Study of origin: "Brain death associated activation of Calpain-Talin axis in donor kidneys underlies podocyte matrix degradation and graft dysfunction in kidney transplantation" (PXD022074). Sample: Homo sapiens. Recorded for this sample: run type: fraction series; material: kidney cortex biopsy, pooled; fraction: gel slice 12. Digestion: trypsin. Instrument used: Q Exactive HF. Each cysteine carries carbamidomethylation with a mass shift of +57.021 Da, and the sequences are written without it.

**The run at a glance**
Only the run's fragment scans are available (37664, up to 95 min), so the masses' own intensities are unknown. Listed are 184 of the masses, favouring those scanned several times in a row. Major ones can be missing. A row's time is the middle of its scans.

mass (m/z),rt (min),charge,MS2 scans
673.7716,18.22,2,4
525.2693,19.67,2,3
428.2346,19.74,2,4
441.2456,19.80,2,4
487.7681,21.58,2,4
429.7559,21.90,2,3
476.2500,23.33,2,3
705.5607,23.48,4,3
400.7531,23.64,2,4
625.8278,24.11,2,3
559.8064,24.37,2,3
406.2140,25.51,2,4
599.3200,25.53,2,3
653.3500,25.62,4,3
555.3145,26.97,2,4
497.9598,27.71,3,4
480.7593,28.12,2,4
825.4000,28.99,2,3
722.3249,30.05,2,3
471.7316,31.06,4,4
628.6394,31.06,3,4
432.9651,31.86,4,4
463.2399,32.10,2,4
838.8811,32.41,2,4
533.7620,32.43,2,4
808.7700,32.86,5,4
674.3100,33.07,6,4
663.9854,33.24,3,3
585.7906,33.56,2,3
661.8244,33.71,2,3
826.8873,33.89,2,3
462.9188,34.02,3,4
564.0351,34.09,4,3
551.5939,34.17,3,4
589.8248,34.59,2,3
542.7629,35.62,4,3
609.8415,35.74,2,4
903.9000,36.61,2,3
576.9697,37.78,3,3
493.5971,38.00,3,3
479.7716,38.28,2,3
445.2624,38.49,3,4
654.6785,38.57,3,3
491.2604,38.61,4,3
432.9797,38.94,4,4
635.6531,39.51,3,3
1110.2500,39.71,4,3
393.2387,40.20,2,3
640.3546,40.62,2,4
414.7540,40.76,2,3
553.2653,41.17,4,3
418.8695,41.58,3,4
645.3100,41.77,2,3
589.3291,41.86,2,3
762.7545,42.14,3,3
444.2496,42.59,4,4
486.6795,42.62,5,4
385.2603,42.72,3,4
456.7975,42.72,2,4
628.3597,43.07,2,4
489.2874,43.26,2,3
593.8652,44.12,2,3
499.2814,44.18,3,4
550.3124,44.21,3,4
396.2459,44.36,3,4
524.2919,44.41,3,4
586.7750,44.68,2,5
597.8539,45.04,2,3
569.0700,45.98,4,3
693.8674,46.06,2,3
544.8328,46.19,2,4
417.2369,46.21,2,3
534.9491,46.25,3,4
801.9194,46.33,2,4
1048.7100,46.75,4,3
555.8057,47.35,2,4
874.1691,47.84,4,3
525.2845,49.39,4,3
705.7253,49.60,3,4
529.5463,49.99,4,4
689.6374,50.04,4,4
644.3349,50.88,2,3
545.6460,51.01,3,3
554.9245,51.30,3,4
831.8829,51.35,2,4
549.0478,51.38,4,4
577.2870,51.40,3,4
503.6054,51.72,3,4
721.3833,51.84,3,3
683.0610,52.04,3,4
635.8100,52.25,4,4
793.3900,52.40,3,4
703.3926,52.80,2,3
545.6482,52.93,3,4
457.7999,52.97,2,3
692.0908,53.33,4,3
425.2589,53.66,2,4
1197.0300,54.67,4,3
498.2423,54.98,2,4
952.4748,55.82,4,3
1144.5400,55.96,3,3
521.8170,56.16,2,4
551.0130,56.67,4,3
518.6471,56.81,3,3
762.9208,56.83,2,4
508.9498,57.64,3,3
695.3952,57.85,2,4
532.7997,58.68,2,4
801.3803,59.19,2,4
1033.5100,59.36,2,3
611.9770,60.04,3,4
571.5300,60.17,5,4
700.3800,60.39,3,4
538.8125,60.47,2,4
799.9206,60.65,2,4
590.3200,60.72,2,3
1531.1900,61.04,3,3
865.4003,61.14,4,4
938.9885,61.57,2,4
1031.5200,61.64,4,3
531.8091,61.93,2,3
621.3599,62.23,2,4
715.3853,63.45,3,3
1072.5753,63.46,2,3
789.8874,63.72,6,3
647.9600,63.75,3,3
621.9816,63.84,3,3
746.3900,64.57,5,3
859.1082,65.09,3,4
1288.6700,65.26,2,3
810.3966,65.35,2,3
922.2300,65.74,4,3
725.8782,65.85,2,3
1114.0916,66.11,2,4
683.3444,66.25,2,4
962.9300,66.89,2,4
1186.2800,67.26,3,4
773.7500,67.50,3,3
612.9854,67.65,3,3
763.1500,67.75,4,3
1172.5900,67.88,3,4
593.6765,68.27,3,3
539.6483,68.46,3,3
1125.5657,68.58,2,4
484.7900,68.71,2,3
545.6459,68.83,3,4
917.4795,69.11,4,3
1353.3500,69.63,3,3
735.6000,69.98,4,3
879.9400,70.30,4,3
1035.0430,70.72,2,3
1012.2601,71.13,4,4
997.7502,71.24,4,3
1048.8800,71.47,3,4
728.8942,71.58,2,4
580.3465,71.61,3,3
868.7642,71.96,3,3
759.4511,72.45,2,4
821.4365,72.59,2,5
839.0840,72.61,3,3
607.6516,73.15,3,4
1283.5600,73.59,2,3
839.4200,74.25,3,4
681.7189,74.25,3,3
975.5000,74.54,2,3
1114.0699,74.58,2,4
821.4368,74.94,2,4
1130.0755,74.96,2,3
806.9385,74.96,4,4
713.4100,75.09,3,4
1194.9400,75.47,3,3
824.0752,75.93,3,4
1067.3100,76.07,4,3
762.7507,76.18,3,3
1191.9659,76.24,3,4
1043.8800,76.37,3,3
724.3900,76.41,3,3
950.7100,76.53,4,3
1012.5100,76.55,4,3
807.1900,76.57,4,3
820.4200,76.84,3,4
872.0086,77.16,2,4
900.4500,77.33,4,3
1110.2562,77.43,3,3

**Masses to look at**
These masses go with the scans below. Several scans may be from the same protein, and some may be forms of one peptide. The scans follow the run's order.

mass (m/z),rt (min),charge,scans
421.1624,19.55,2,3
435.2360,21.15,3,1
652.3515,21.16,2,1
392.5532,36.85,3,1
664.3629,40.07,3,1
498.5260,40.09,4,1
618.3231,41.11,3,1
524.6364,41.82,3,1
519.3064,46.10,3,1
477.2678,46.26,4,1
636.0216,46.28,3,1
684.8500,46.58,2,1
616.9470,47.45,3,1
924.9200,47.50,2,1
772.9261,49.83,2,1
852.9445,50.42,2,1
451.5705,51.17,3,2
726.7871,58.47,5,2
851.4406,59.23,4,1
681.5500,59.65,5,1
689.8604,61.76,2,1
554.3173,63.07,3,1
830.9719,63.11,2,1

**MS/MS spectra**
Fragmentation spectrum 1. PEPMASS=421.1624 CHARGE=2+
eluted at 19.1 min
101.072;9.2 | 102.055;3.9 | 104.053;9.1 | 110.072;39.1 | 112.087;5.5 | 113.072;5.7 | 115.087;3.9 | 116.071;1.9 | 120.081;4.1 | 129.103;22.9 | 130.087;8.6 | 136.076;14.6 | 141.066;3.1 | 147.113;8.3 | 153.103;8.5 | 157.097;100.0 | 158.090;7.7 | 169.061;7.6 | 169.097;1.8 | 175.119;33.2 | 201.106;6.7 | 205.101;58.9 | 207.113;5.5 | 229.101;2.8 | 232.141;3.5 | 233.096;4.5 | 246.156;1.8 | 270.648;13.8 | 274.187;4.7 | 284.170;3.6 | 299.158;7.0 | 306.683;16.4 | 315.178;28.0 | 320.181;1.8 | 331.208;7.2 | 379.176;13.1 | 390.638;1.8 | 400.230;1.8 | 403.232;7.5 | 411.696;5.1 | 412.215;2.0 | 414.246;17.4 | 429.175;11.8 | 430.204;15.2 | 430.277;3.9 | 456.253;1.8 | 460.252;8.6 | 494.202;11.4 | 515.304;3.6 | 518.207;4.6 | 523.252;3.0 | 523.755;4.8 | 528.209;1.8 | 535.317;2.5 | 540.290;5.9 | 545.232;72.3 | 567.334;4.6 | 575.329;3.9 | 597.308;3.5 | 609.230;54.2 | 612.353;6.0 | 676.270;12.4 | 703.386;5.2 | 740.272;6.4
Best candidate: TMDDM(+15.99)GR
Assignment confidence: secure
Alternatives: none
Protein: Amine oxidase [flavin-containing] B (MAOB, P27338)
Explained peaks:
545.232  y5-CH4SO
205.101  a2
609.230  y5
175.119  y1
315.178  y3-CH4SO
430.204  y4-CH4SO
379.176  y3
676.270  y6-CH4SO
494.202  y4
104.053  immonium M
158.090  y1-NH3
740.272  y6
112.087  immonium R-NH3
233.096  b2
232.141  y2

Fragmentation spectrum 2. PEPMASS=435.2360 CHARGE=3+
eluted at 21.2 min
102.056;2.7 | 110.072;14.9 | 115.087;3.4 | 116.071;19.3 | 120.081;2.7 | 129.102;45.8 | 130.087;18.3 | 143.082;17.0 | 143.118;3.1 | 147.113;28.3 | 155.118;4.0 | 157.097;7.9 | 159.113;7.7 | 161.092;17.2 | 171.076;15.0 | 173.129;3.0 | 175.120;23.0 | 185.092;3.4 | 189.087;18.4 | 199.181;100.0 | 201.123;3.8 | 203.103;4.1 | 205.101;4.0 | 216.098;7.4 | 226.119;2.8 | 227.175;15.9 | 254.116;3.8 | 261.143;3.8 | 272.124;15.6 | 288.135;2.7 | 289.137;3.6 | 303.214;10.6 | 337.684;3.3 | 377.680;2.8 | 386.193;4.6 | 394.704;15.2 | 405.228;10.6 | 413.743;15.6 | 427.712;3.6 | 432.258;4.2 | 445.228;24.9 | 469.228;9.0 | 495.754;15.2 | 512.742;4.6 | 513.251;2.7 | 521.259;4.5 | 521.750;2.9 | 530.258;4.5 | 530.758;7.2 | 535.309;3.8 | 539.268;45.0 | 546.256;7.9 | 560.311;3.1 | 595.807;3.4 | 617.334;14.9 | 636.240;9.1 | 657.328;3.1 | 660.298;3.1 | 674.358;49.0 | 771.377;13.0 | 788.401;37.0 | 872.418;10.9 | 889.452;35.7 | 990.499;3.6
Best candidate: IISTTNGGQERK
Assignment confidence: secure
Alternatives: none
Protein: Amine oxidase [flavin-containing] B (MAOB, P27338)
Explained peaks:
199.181  a2
674.358  y6
129.102  y1-H2O
539.268  y10^2
788.401  y7
889.452  y8
147.113  y1
445.228  y8^2
189.087  int(ST)
130.087  y1-NH3
161.092  int(ST-CO)
227.175  b2
394.704  y7^2
495.754  y9^2
171.076  int(ST-H2O)
617.334  y5
771.377  y7-NH3
872.418  y8-NH3
303.214  y2
216.098  int(TN)
530.758  y10-NH3^2
386.193  y7-NH3^2
530.258  y10-H2O^2
432.258  y3
203.103  int(TT)
201.123  int(IS)
990.499  y9
185.092  int(TT-H2O)
595.807  y11^2
337.684  y6^2
657.328  y6-NH3
560.311  y4
173.129  int(IS-CO)
102.056  immonium E

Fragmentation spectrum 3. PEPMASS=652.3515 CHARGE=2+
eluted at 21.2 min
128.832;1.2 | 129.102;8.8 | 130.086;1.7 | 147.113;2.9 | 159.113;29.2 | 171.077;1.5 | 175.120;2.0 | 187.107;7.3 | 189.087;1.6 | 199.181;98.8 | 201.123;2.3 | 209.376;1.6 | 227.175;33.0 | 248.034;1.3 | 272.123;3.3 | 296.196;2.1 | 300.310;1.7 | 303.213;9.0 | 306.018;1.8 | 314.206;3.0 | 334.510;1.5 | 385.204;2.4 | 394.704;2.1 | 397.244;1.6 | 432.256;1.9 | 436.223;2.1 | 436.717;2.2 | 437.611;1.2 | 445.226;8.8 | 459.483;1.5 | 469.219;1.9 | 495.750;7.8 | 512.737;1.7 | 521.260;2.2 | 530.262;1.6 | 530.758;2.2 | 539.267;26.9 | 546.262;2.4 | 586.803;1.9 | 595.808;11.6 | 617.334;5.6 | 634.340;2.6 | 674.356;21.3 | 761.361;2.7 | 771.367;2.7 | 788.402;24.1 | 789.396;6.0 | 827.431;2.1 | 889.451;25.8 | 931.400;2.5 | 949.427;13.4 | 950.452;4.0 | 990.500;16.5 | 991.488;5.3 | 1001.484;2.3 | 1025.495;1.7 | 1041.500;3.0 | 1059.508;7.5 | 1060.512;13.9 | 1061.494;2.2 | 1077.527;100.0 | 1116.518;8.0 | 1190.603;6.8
The same neutral mass as scan 2, at another charge and at about the same time. Recurring here: scan 2's y7, y7^2, y8, y8^2, y9, y9^2, y10^2 and y11^2.
Best candidate: IISTTNGGQERK
Assignment confidence: secure
Alternatives: none
Protein: Amine oxidase [flavin-containing] B (MAOB, P27338)
Explained peaks:
1077.527  y10
199.181  a2
227.175  b2
539.267  y10^2
889.451  y8
788.402  y7
674.356  y6
990.500  y9
595.808  y11^2
303.213  y2
445.226  y8^2
129.102  y1-H2O
495.750  y9^2
1059.508  y10-H2O
1190.603  y11
617.334  y5
314.206  b3
147.113  y1
771.367  y7-NH3
1001.484  b10
201.123  int(IS)
530.758  y10-NH3^2
436.717  y8-NH3^2
394.704  y7^2
436.223  y8-H2O^2
296.196  b3-H2O
586.803  y11-H2O^2
432.256  y3
130.086  y1-NH3
397.244  b4-H2O
189.087  int(ST)
530.262  y10-H2O^2
171.077  int(ST-H2O)

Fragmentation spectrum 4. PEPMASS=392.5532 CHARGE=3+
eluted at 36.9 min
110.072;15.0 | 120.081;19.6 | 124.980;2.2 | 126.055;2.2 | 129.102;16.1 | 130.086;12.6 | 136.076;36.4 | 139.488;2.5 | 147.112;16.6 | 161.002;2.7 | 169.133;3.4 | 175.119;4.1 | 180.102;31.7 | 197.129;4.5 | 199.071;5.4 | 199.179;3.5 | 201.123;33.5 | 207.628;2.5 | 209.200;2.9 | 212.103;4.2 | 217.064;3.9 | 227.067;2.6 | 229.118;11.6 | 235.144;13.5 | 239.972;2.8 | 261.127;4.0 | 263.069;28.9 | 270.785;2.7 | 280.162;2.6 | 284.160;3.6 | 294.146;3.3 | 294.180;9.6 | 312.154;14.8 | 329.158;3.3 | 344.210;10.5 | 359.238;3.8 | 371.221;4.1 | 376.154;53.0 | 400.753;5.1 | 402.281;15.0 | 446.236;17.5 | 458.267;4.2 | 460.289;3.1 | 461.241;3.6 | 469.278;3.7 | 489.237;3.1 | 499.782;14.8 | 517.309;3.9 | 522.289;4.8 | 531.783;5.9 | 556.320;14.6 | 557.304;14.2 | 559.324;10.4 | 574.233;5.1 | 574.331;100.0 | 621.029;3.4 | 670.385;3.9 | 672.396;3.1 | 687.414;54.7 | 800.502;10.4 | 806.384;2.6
Best candidate: IM(+15.99)DLLGDRVK
Assignment confidence: secure
Alternatives: none
Protein: Amine oxidase [flavin-containing] B (MAOB, P27338)
Explained peaks:
574.331  y5
687.414  y6
376.154  b3
201.123  int(DL-CO)
263.069  int(M(+15.99)D)
147.112  y1
129.102  y1-H2O
402.281  y3
312.154  b3-CH4SO
499.782  y9-CH4SO^2
556.320  y5-H2O
557.304  y5-NH3
130.086  y1-NH3
229.118  int(DL)
344.210  y6^2
800.502  y7
531.783  y9^2
400.753  y7^2
197.129  b2-CH4SO
458.267  y8^2
371.221  parent-CH4SO^3
261.127  b2
670.385  y6-NH3
517.309  y4
461.241  a4
329.158  int(GDR)
489.237  b4

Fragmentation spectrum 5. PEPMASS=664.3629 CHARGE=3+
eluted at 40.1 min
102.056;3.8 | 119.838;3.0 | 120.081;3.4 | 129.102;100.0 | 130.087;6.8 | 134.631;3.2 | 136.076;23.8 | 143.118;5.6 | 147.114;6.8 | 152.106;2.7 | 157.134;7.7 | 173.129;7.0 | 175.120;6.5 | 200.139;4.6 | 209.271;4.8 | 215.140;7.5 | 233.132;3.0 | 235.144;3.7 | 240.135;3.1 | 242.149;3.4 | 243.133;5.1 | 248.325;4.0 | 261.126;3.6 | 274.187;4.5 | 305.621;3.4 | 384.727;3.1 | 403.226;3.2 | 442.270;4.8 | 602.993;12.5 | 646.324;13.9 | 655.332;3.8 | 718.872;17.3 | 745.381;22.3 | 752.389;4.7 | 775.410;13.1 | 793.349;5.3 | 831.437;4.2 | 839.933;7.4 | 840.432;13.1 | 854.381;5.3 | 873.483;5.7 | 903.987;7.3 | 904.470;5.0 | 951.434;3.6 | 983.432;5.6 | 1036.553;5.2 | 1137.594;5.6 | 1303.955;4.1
Best candidate: LAKELGLETYKVNEVER
Assignment confidence: secure
Alternatives: none
Protein: Amine oxidase [flavin-containing] B (MAOB, P27338)
Explained peaks:
136.076  immonium Y
745.381  y6
718.872  y12^2
646.324  y5
775.410  y13^2
840.432  y14^2+i
602.993  y15^3
157.134  a2
839.933  y14^2
903.987  y15^2
175.120  y1
873.483  y7
1137.594  y9
1036.553  y8
442.270  b4
831.437  y14-NH3^2
102.056  immonium E
403.226  y3

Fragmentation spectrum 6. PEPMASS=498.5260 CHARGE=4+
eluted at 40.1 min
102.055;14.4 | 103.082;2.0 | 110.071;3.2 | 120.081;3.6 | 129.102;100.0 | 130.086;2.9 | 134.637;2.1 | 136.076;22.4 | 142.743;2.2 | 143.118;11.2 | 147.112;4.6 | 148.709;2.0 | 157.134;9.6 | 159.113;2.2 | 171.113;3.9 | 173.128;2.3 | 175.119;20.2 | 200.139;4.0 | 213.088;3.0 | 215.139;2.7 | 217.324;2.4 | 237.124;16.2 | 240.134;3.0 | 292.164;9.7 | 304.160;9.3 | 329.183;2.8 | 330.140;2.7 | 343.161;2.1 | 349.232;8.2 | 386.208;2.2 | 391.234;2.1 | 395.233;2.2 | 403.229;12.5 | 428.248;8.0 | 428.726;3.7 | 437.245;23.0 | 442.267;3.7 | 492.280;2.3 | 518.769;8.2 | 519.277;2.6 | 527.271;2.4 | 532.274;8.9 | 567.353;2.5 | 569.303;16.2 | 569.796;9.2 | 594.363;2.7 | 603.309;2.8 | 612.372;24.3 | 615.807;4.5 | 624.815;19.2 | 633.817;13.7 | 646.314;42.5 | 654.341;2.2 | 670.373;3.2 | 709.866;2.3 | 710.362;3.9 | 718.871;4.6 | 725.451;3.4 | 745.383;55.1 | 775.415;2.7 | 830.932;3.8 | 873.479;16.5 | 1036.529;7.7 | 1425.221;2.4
Same neutral mass as scan 5, at another charge and at about the same time. Shared peaks include scan 5's b4, y1, y3, y5, y6, y7, y12^2 and y13^2.
Best candidate: LAKELGLETYKVNEVER
Assignment confidence: secure
Alternatives: none
Protein: Amine oxidase [flavin-containing] B (MAOB, P27338)
Explained peaks:
745.383  y6
646.314  y5
612.372  b6
437.245  y7^2
136.076  immonium Y
175.119  y1
624.815  y10-H2O^2
873.479  y7
569.303  y9^2
102.055  immonium E
633.817  y10^2
403.229  y3
143.118  int(LG-CO)
292.164  int(YK)
157.134  a2
304.160  y2
532.274  y4
518.769  y8^2
428.248  int(KELG)
1036.529  y8
718.871  y12^2
200.139  int(AK)
171.113  int(LG)
710.362  y12-NH3^2
830.932  y14-H2O^2
442.267  b4
428.726  y7-NH3^2
725.451  b7
329.183  int(AKE)
775.415  y13^2
594.363  b6-H2O
492.280  int(TYKV)
709.866  y12-H2O^2
386.208  y3-NH3
343.161  int(VNE)
391.234  int(YKV)

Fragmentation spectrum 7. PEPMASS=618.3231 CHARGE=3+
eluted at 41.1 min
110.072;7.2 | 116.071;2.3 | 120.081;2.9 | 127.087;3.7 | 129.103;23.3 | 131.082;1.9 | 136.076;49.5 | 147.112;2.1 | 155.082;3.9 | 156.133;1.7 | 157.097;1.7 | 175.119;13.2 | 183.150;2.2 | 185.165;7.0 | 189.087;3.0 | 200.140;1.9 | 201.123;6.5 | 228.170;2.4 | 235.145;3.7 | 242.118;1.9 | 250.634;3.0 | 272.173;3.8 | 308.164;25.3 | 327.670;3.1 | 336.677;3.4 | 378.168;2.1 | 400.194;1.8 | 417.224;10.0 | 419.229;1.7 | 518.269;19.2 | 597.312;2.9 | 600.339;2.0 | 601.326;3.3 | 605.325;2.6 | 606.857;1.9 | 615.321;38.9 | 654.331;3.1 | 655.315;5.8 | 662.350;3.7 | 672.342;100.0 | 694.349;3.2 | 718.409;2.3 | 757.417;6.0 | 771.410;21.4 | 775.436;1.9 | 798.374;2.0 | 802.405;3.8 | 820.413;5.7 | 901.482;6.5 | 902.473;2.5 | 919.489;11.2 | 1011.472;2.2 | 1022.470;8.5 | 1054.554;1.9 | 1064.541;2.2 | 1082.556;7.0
Best candidate: VKYVDLGGSYVGPTQNR
Assignment confidence: secure
Alternatives: none
Protein: Amine oxidase [flavin-containing] B (MAOB, P27338)
Explained peaks:
672.342  y6
136.076  immonium Y
615.321  y5
308.164  y5^2
129.103  int(VG-CO)
771.410  y7
518.269  y4
175.119  y1
919.489  b9
417.224  y3
1082.556  b10
901.482  b9-H2O
757.417  b7-H2O
655.315  y6-NH3
155.082  int(GP)
127.087  int(GP-CO)
336.677  y6^2
654.331  y6-H2O
327.670  y6-H2O^2
250.634  y4-H2O^2
597.312  y5-H2O
605.325  b5
902.473  b9-NH3
228.170  b2
718.409  b6
1064.541  b10-H2O
378.168  int(YVD)
775.436  b7
1054.554  a10
400.194  y3-NH3
157.097  int(VG)

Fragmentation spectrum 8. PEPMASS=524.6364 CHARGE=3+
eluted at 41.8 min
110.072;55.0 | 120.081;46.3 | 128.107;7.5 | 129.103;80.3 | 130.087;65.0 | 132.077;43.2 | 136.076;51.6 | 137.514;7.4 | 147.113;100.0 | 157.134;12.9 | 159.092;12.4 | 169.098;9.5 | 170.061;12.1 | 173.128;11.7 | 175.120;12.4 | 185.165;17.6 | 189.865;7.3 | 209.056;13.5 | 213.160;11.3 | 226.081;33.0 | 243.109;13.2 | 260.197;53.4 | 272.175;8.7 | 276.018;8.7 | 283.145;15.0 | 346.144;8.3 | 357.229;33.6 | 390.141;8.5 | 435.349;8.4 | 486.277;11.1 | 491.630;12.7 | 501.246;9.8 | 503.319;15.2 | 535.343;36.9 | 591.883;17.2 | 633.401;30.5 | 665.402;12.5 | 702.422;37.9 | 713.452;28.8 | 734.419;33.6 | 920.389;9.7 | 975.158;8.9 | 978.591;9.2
Best candidate: NQM(+15.99)ITRVPLGSVIK
Assignment confidence: secure
Alternatives: none
Protein: Amine oxidase [flavin-containing] B (MAOB, P27338)
Explained peaks:
147.113  y1
129.103  y1-H2O
130.087  y1-NH3
260.197  y2
535.343  y10^2
357.229  y7^2
226.081  b2-NH3
633.401  y12-CH4SO^2
713.452  y7
185.165  int(VI-CO)
591.883  y11^2
503.319  y5
243.109  b2
665.402  y12^2
213.160  int(VI)
390.141  b3

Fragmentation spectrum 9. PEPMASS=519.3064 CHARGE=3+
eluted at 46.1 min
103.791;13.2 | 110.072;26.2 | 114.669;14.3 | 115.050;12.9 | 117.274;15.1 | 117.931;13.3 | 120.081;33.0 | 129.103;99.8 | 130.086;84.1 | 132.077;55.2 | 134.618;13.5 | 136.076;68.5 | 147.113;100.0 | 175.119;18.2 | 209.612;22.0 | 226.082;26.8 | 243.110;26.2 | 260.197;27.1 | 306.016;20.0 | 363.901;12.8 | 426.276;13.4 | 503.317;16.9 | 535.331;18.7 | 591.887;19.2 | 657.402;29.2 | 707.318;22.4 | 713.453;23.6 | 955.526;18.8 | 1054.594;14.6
Relative to scan 8, the neutral mass is about 15.99 Da lighter. Shared peaks include that scan's b2, y1, y2, y5, y7, y10^2 and y11^2. Shifted by that mass, divided by the ion's charge: scan 8's y12^2 to 657.402.
Best candidate: NQMITRVPLGSVIK
Assignment confidence: secure
Alternatives: none
Protein: Amine oxidase [flavin-containing] B (MAOB, P27338)
Explained peaks:
147.113  y1
129.103  y1-H2O
130.086  y1-NH3
657.402  y12^2
260.197  y2
226.082  b2-NH3
243.110  b2
713.453  y7
591.887  y11^2
535.331  y10^2
503.317  y5

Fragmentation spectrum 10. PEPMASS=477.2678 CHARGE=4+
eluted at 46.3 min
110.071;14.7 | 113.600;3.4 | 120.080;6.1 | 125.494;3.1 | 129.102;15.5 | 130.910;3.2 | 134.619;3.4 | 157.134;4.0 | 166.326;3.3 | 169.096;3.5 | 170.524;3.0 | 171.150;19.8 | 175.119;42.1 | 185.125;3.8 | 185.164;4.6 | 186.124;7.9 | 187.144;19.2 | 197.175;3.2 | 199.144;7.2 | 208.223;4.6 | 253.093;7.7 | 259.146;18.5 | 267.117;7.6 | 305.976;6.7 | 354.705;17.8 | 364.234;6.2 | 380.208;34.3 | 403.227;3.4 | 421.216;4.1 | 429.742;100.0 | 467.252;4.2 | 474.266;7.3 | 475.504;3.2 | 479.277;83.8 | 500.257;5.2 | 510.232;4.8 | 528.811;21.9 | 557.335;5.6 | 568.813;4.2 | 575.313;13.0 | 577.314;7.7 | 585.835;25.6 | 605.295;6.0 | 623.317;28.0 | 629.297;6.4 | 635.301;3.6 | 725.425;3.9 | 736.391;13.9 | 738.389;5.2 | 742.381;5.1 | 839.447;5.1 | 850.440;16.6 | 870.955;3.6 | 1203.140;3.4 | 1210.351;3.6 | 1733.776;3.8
Best candidate: LLHDSGLNVVVLEARDR
Assignment confidence: secure
Alternatives: none
Protein: Amine oxidase [flavin-containing] B (MAOB, P27338)
Explained peaks:
429.742  y7^2
479.277  y8^2
175.119  y1
380.208  y6^2
623.317  b6
585.835  y10^2
528.811  y9^2
171.150  int(VV-CO)
259.146  y4^2
850.440  b8
110.071  immonium H
736.391  b7
253.093  int(HD)
577.314  y10-NH3^2
199.144  int(VV)
629.297  y5-NH3
364.234  b3
500.257  y4-NH3
742.381  y6-NH3

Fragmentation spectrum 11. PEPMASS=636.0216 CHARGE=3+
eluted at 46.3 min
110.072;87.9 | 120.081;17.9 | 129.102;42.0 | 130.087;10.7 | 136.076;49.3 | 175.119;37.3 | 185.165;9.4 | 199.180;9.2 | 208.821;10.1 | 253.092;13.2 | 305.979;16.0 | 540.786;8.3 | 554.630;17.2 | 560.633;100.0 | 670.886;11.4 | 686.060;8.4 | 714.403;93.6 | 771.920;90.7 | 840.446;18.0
Best candidate: LLHDSGLNVVVLEARDR
Assignment confidence: probable
Alternatives: none
Protein: Amine oxidase [flavin-containing] B (MAOB, P27338)
Explained peaks:
560.633  y15^3
714.403  y13^2
771.920  y14^2
110.072  immonium H
175.119  y1
840.446  y15^2
253.092  int(HD)
670.886  y12^2
199.180  a2

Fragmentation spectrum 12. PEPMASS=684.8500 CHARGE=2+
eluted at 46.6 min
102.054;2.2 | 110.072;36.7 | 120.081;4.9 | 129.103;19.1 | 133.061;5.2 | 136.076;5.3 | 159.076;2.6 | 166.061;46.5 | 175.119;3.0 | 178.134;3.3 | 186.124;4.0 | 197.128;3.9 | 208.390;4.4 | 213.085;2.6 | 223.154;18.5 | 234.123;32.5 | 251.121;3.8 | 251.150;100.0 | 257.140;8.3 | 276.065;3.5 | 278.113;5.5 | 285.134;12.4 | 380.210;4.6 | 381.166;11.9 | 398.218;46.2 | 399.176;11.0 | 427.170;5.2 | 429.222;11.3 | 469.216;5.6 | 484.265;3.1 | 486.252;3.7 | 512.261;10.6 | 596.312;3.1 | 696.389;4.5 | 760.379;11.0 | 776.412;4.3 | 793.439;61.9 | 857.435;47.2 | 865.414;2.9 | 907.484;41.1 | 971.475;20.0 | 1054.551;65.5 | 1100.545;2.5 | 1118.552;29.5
Best candidate: IHFNPPLPM(+15.99)MR
Assignment confidence: uncertain
Alternatives: IHFNPPLPMM(+15.99)R, uncertain
Protein: Amine oxidase [flavin-containing] B (MAOB, P27338)
Explained peaks under the best match:
251.150  b2
1054.551  y9-CH4SO
793.439  y7-CH4SO
857.435  y7
398.218  b3
907.484  y8-CH4SO
110.072  immonium H
1118.552  y9
971.475  y8
223.154  a2
285.134  int(HF)
429.222  y7^2
399.176  int(HFN)
760.379  y6
512.261  b4
257.140  int(HF-CO)
120.081  immonium F
380.210  b3-H2O
696.389  y6-CH4SO
486.252  y4-CH4SO
484.265  a4
175.119  y1

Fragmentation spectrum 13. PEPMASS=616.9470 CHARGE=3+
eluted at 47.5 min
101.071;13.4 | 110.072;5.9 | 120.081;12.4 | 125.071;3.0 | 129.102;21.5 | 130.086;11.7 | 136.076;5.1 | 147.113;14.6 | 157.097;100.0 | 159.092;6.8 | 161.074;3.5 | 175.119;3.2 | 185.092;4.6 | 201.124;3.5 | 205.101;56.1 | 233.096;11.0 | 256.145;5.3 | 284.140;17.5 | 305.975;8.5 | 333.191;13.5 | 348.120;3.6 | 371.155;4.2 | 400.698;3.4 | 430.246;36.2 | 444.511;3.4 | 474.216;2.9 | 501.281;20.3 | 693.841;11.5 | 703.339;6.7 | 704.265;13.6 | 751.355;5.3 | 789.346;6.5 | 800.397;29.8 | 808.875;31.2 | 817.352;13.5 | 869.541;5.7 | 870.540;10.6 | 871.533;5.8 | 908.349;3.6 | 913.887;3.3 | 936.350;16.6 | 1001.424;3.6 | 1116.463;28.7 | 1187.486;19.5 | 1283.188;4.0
Best candidate: TMDDMGREIPSDAPWK
Assignment confidence: secure
Alternatives: none
Protein: Amine oxidase [flavin-containing] B (MAOB, P27338)
Explained peaks:
157.097  int(PS-CO)
205.101  a2
430.246  y3
808.875  y14^2
800.397  y7
129.102  y1-H2O
501.281  y4
284.140  int(PW)
936.350  b8
147.113  y1
333.191  y2
130.086  y1-NH3
693.841  y12^2
233.096  b2
159.092  immonium W
703.339  y6
751.355  y13^2
256.145  int(PW-CO)
185.092  int(PS)
371.155  int(PSDA)
348.120  b3
400.698  y7^2

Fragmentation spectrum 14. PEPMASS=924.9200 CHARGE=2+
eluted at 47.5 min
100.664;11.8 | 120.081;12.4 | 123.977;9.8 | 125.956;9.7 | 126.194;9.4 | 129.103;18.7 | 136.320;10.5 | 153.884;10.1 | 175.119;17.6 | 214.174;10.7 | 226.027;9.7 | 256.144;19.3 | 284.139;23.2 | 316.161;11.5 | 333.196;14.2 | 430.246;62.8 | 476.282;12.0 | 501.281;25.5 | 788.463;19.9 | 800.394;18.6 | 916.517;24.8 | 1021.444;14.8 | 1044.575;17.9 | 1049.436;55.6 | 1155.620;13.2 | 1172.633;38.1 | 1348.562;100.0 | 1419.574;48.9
The same neutral mass as scan 13, at another charge and at about the same time. The peaks in common include that scan's y2, y3, y4 and y7.
Best candidate: TMDDMGREIPSDAPWK
Assignment confidence: probable
Alternatives: none
Protein: Amine oxidase [flavin-containing] B (MAOB, P27338)
Explained peaks:
1348.562  b12
430.246  y3
1049.436  b9
1419.574  b13
501.281  y4
284.139  int(PW)
256.144  int(PW-CO)
129.103  y1-H2O
800.394  y7
1021.444  a9
333.196  y2
316.161  y2-NH3
Another precursor seems to contribute: VFSDEVQQQAQLSTIR (2+, m/z 924.98): y1 175.119, y4 476.282, y7 788.463, y8 916.517, y9 1044.575, y10 1172.633

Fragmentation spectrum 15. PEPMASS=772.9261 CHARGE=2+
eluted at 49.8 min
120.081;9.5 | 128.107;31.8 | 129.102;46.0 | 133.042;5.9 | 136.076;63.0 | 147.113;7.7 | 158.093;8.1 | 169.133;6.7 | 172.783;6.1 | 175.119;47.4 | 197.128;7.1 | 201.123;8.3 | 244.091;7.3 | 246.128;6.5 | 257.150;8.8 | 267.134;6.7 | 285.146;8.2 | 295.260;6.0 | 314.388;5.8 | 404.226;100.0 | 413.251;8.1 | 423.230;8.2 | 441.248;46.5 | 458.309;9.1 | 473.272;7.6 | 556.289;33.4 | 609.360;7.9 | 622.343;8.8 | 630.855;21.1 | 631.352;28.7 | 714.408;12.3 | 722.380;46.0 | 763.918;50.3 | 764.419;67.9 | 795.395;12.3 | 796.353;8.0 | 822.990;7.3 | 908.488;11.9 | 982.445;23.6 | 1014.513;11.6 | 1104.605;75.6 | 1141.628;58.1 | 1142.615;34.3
Best candidate: (+42.01)-LERPVIYIDQTR
Assignment confidence: probable
Alternatives: none
Protein: Amine oxidase [flavin-containing] B (MAOB, P27338)
Explained peaks:
404.226  y3
1104.605  y9
764.419  parent-NH3^2
136.076  immonium Y
1141.628  b9
763.918  parent-H2O^2
175.119  y1
441.248  b3
128.107  a1
631.352  y10^2+i
630.855  y10^2
795.395  y6
908.488  y7
257.150  a2
622.343  y10-NH3^2
285.146  b2
423.230  b3-H2O
413.251  a3
158.093  y1-NH3
244.091  int(DQ)
197.128  int(PV)
267.134  b2-H2O
169.133  int(PV-CO)

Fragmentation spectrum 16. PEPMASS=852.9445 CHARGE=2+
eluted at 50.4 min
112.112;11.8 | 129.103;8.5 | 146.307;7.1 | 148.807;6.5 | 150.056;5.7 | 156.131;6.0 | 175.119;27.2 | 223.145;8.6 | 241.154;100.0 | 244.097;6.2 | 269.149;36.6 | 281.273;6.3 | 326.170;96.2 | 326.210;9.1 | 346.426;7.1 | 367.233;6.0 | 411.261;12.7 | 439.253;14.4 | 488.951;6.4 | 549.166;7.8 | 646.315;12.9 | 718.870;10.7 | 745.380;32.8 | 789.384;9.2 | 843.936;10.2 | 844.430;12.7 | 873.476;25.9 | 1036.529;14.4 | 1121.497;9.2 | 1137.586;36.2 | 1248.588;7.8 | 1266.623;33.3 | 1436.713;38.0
Against scan 5, this peptide measures about 286.19 Da lighter. Recurring here: that scan's y1, y5, y6, y7, y8, y9 and y12^2.
Best candidate: (+26.02)-ELGLETYKVNEVER
Assignment confidence: probable
Alternatives: none
Protein: Amine oxidase [flavin-containing] B (MAOB, P27338)
Explained peaks:
241.154  a2
326.170  b3
269.149  b2
1137.586  y9
1266.623  y10
745.380  y6
175.119  y1
873.476  y7
1036.529  y8
439.253  b4
646.315  y5
411.261  a4
844.430  parent-NH3^2
718.870  y12^2
843.936  parent-H2O^2

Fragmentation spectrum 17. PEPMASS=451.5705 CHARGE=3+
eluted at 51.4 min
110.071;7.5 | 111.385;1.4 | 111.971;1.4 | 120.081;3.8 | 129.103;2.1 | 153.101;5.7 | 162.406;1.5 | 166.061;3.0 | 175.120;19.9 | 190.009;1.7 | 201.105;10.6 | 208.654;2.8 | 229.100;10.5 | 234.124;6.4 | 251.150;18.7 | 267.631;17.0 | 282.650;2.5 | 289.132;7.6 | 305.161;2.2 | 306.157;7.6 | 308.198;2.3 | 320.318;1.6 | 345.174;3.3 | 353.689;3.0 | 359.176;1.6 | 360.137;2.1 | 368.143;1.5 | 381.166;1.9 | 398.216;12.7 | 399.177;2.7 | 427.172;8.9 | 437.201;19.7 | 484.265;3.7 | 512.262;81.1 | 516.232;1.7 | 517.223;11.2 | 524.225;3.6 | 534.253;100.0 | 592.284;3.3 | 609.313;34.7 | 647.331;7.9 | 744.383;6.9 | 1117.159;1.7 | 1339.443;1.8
Best candidate: IHFNPPLPMMR
Assignment confidence: secure
Alternatives: none
Protein: Amine oxidase [flavin-containing] B (MAOB, P27338)
Explained peaks:
534.253  y4
512.262  b4
609.313  b5
175.120  y1
437.201  y3
251.150  b2
267.631  y4^2
398.216  b3
517.223  y4-NH3
201.105  int(PM-CO)
229.100  int(PM)
647.331  y5
306.157  y2
289.132  y2-NH3
110.071  immonium H
744.383  y6
120.081  immonium F
484.265  a4
592.284  b5-NH3
345.174  b6-NH3^2
353.689  b6^2
399.177  int(HFN)
308.198  int(PPL)
305.161  b5^2

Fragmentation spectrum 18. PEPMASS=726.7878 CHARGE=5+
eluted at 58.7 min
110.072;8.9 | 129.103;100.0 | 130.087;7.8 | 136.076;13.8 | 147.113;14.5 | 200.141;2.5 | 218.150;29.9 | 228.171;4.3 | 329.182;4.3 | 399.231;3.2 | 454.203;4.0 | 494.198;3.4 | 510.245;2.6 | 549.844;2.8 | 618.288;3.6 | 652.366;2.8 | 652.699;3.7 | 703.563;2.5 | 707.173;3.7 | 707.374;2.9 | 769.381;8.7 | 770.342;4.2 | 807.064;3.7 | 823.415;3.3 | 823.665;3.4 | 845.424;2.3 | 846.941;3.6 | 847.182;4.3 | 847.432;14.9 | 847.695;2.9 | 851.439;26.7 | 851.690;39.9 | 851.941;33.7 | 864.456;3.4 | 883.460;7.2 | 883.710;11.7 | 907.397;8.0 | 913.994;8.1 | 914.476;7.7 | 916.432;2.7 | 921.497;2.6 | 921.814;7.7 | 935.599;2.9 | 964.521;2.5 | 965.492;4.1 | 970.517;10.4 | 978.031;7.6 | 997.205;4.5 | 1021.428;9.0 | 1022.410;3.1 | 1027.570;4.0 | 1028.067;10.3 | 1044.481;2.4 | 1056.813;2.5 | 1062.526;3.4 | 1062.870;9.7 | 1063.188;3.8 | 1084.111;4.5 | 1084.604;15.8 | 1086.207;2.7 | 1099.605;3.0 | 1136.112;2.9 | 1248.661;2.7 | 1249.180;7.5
Best candidate: VKLERPVIYIDQTRENVLVETLNHEMYEAK
Assignment confidence: probable
Alternatives: none
Protein: Amine oxidase [flavin-containing] B (MAOB, P27338)
Explained peaks:
129.103  y1-H2O
218.150  y2
147.113  y1
136.076  immonium Y
1021.428  y8
110.072  immonium H
907.397  y7
130.087  y1-NH3
978.031  b16^2
997.205  b25^3
1084.111  b18^2
329.182  y3-H2O
228.171  b2
770.342  y6
1027.570  b17^2
454.203  y7^2
652.699  b16^3+i
807.064  y20^3
618.288  y10^2
399.231  int(LER)
935.599  b8
652.366  b16^3
549.844  b9^2
200.141  y2-H2O

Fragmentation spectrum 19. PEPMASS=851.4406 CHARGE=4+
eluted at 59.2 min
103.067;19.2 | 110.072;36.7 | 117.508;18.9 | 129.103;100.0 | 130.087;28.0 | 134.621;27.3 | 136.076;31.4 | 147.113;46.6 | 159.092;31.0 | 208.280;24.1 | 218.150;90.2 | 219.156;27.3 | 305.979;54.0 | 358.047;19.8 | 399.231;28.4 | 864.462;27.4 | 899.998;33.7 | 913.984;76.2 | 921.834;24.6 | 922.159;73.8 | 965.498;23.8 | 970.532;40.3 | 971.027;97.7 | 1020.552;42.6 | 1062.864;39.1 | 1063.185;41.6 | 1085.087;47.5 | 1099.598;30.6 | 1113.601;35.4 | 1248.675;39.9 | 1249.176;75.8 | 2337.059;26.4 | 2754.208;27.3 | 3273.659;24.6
Against scan 18, this peptide measures about 227.17 Da lighter. The peaks in common include that scan's y1 and y2. Moved by the same mass, divided by the ion's charge: that scan's b16^2 to 864.462 (b14^2 here), b17^2 to 913.984 (b15^2 here), b18^2 to 970.532 (b16^2 here).
Best candidate: LERPVIYIDQTRENVLVETLNHEMYEAK
Assignment confidence: probable
Alternatives: none
Protein: Amine oxidase [flavin-containing] B (MAOB, P27338)
Explained peaks:
129.103  y1-H2O
218.150  y2
913.984  b15^2
1249.176  b21^2+i
147.113  y1
970.532  b16^2
1248.675  b21^2
110.072  immonium H
136.076  immonium Y
1099.598  b9
399.231  b3
130.087  y1-NH3
864.462  b14^2

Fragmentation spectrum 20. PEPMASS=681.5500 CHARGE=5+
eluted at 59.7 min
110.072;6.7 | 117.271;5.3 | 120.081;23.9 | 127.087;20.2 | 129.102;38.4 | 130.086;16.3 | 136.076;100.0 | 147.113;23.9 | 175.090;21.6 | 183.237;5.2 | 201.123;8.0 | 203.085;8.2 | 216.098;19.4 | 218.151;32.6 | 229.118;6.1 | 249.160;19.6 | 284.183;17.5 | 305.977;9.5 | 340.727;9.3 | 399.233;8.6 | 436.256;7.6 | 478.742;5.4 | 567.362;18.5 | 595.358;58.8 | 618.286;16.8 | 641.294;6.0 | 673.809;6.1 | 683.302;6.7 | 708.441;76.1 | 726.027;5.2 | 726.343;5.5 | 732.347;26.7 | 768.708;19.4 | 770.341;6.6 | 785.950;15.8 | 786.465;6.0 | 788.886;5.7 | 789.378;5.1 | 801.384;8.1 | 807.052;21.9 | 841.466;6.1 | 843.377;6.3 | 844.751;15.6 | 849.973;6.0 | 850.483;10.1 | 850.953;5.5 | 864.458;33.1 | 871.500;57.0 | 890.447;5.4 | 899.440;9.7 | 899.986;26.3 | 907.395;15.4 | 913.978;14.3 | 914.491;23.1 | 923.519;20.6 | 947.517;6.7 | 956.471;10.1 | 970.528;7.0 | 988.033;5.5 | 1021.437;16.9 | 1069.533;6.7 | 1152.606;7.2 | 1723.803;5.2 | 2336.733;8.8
Best candidate: LERPVIYIDQTRENVLVETLNHEMYEAK via the M+1 peak
Assignment confidence: favoured
Alternatives: none
Protein: Amine oxidase [flavin-containing] B (MAOB, P27338), if the peptide is right
Explained peaks:
136.076  immonium Y
708.441  b6
595.358  b5
871.500  b7
129.102  y1-H2O
864.458  b14^2
218.151  y2
732.347  y12^2
147.113  y1
807.052  y20^3
768.708  y19^3
567.362  a5
1021.437  y8
618.286  y10^2
130.086  y1-NH3
844.751  y21^3
907.395  y7
913.978  b15^2
399.233  b3
201.123  y2-NH3
436.256  b7^2
970.528  b16^2
110.072  immonium H
770.341  y6
673.809  y11-H2O^2
229.118  int(ID)
641.294  y5
788.886  y13^2
726.027  y18^3

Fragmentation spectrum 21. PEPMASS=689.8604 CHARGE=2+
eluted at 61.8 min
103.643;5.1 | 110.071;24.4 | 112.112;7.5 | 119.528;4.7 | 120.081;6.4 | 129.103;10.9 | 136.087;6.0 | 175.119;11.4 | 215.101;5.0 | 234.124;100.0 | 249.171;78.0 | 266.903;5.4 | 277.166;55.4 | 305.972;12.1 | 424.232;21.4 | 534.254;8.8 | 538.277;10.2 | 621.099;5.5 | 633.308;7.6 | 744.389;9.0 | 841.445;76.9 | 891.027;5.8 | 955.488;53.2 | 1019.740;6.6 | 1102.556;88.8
Compared with scan 17, this peptide measures about 26.02 Da heavier. The peaks in common include that scan's y1, y4 and y6. Moved by the same mass: that scan's b2 to 277.166, b3 to 424.232, b4 to 538.277.
Best candidate: (+26.02)-IHFNPPLPMMR
Assignment confidence: favoured
Alternatives: none
Protein: Amine oxidase [flavin-containing] B (MAOB, P27338), if the peptide is right
Explained peaks:
1102.556  y9
249.171  a2
841.445  y7
277.166  b2
955.488  y8
110.071  immonium H
424.232  b3
175.119  y1
538.277  b4
744.389  y6
534.254  y4
112.112  a1
120.081  immonium F

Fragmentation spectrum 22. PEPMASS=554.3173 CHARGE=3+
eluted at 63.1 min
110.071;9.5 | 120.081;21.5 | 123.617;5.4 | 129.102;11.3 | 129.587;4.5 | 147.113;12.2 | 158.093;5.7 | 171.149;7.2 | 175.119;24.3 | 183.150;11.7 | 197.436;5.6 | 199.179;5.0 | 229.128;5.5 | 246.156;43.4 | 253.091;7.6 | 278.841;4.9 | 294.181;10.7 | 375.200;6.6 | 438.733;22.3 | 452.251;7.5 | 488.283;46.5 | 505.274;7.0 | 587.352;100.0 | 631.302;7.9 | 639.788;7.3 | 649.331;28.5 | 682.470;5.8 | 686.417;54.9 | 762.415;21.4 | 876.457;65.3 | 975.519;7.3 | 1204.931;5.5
Best candidate: (+26.02)-LLHDSGLNVVVLEAR
Assignment confidence: probable
Alternatives: none
Protein: Amine oxidase [flavin-containing] B (MAOB, P27338)
Explained peaks:
587.352  y5
876.457  b8
686.417  y6
488.283  y4
246.156  y2
649.331  b6
175.119  y1
438.733  b8^2
762.415  b7
294.181  y5^2
110.071  immonium H
253.091  int(HD)
975.519  b9
505.274  b4
375.200  y3
158.093  y1-NH3
229.128  y2-NH3

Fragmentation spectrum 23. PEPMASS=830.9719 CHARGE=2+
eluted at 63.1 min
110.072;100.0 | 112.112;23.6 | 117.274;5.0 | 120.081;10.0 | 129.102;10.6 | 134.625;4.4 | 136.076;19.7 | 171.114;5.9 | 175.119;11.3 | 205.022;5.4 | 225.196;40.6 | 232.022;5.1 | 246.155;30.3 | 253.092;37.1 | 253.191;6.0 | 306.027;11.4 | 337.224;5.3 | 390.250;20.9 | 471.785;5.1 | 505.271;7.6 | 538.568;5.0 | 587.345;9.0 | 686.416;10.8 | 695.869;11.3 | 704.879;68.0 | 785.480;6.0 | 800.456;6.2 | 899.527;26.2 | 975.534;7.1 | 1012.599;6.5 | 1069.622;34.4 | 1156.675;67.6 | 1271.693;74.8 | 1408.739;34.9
Same neutral mass as scan 22, in a different charge state and at about the same time. Shared peaks include that scan's b4, b9, y1, y2, y5 and y6.
Best candidate: (+26.02)-LLHDSGLNVVVLEAR
Assignment confidence: probable
Alternatives: none
Protein: Amine oxidase [flavin-containing] B (MAOB, P27338)
Explained peaks:
110.072  immonium H
1271.693  y12
704.879  y13^2
1156.675  y11
225.196  a2
253.092  int(HD)
1408.739  y13
1069.622  y10
246.155  y2
899.527  y8
112.112  a1
390.250  b3
695.869  y13-H2O^2
175.119  y1
686.416  y6
587.345  y5
505.271  b4
975.534  b9
1012.599  y9
253.191  b2
785.480  y7
171.114  int(GL)

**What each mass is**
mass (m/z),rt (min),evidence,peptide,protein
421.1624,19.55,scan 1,TMDDM(+15.99)GR,MAOB
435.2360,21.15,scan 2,IISTTNGGQERK,MAOB
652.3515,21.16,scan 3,IISTTNGGQERK,MAOB
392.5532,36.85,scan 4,IM(+15.99)DLLGDRVK,MAOB
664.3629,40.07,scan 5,LAKELGLETYKVNEVER,MAOB
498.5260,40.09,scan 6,LAKELGLETYKVNEVER,MAOB
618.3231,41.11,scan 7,VKYVDLGGSYVGPTQNR,MAOB
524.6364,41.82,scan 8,NQM(+15.99)ITRVPLGSVIK,MAOB
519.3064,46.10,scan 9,NQMITRVPLGSVIK,MAOB
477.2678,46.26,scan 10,LLHDSGLNVVVLEARDR,MAOB
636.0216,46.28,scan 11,LLHDSGLNVVVLEARDR,MAOB
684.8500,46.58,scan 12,IHFNPPLPM(+15.99)MR (site uncertain),MAOB
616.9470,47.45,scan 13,TMDDMGREIPSDAPWK,MAOB
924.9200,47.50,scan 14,TMDDMGREIPSDAPWK,MAOB
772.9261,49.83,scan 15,(+42.01)-LERPVIYIDQTR,MAOB
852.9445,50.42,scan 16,(+26.02)-ELGLETYKVNEVER,MAOB
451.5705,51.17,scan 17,IHFNPPLPMMR,MAOB
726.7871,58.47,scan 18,VKLERPVIYIDQTRENVLVETLNHEMYEAK,MAOB
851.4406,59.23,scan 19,LERPVIYIDQTRENVLVETLNHEMYEAK,MAOB
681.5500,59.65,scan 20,LERPVIYIDQTRENVLVETLNHEMYEAK via the M+1 peak (uncertain),"MAOB, if the peptide is right"
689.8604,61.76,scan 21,(+26.02)-IHFNPPLPMMR (uncertain),"MAOB, if the peptide is right"
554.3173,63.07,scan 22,(+26.02)-LLHDSGLNVVVLEAR,MAOB
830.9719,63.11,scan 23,(+26.02)-LLHDSGLNVVVLEAR,MAOB

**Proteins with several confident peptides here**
- Scans 1, 2, 3, 4, 5, 6, 7, 8, 9, 10, 11, 12, 13, 14, 15, 16, 17, 18, 19, 22 and 23: 14 peptides of Amine oxidase [flavin-containing] B (MAOB, P27338). These scans cover residues 22-38, 51-67, 71-87, 121-136, 198-209, 221-258 and 272-296 of its 520 residues. Scans 20 and 21 may belong here too.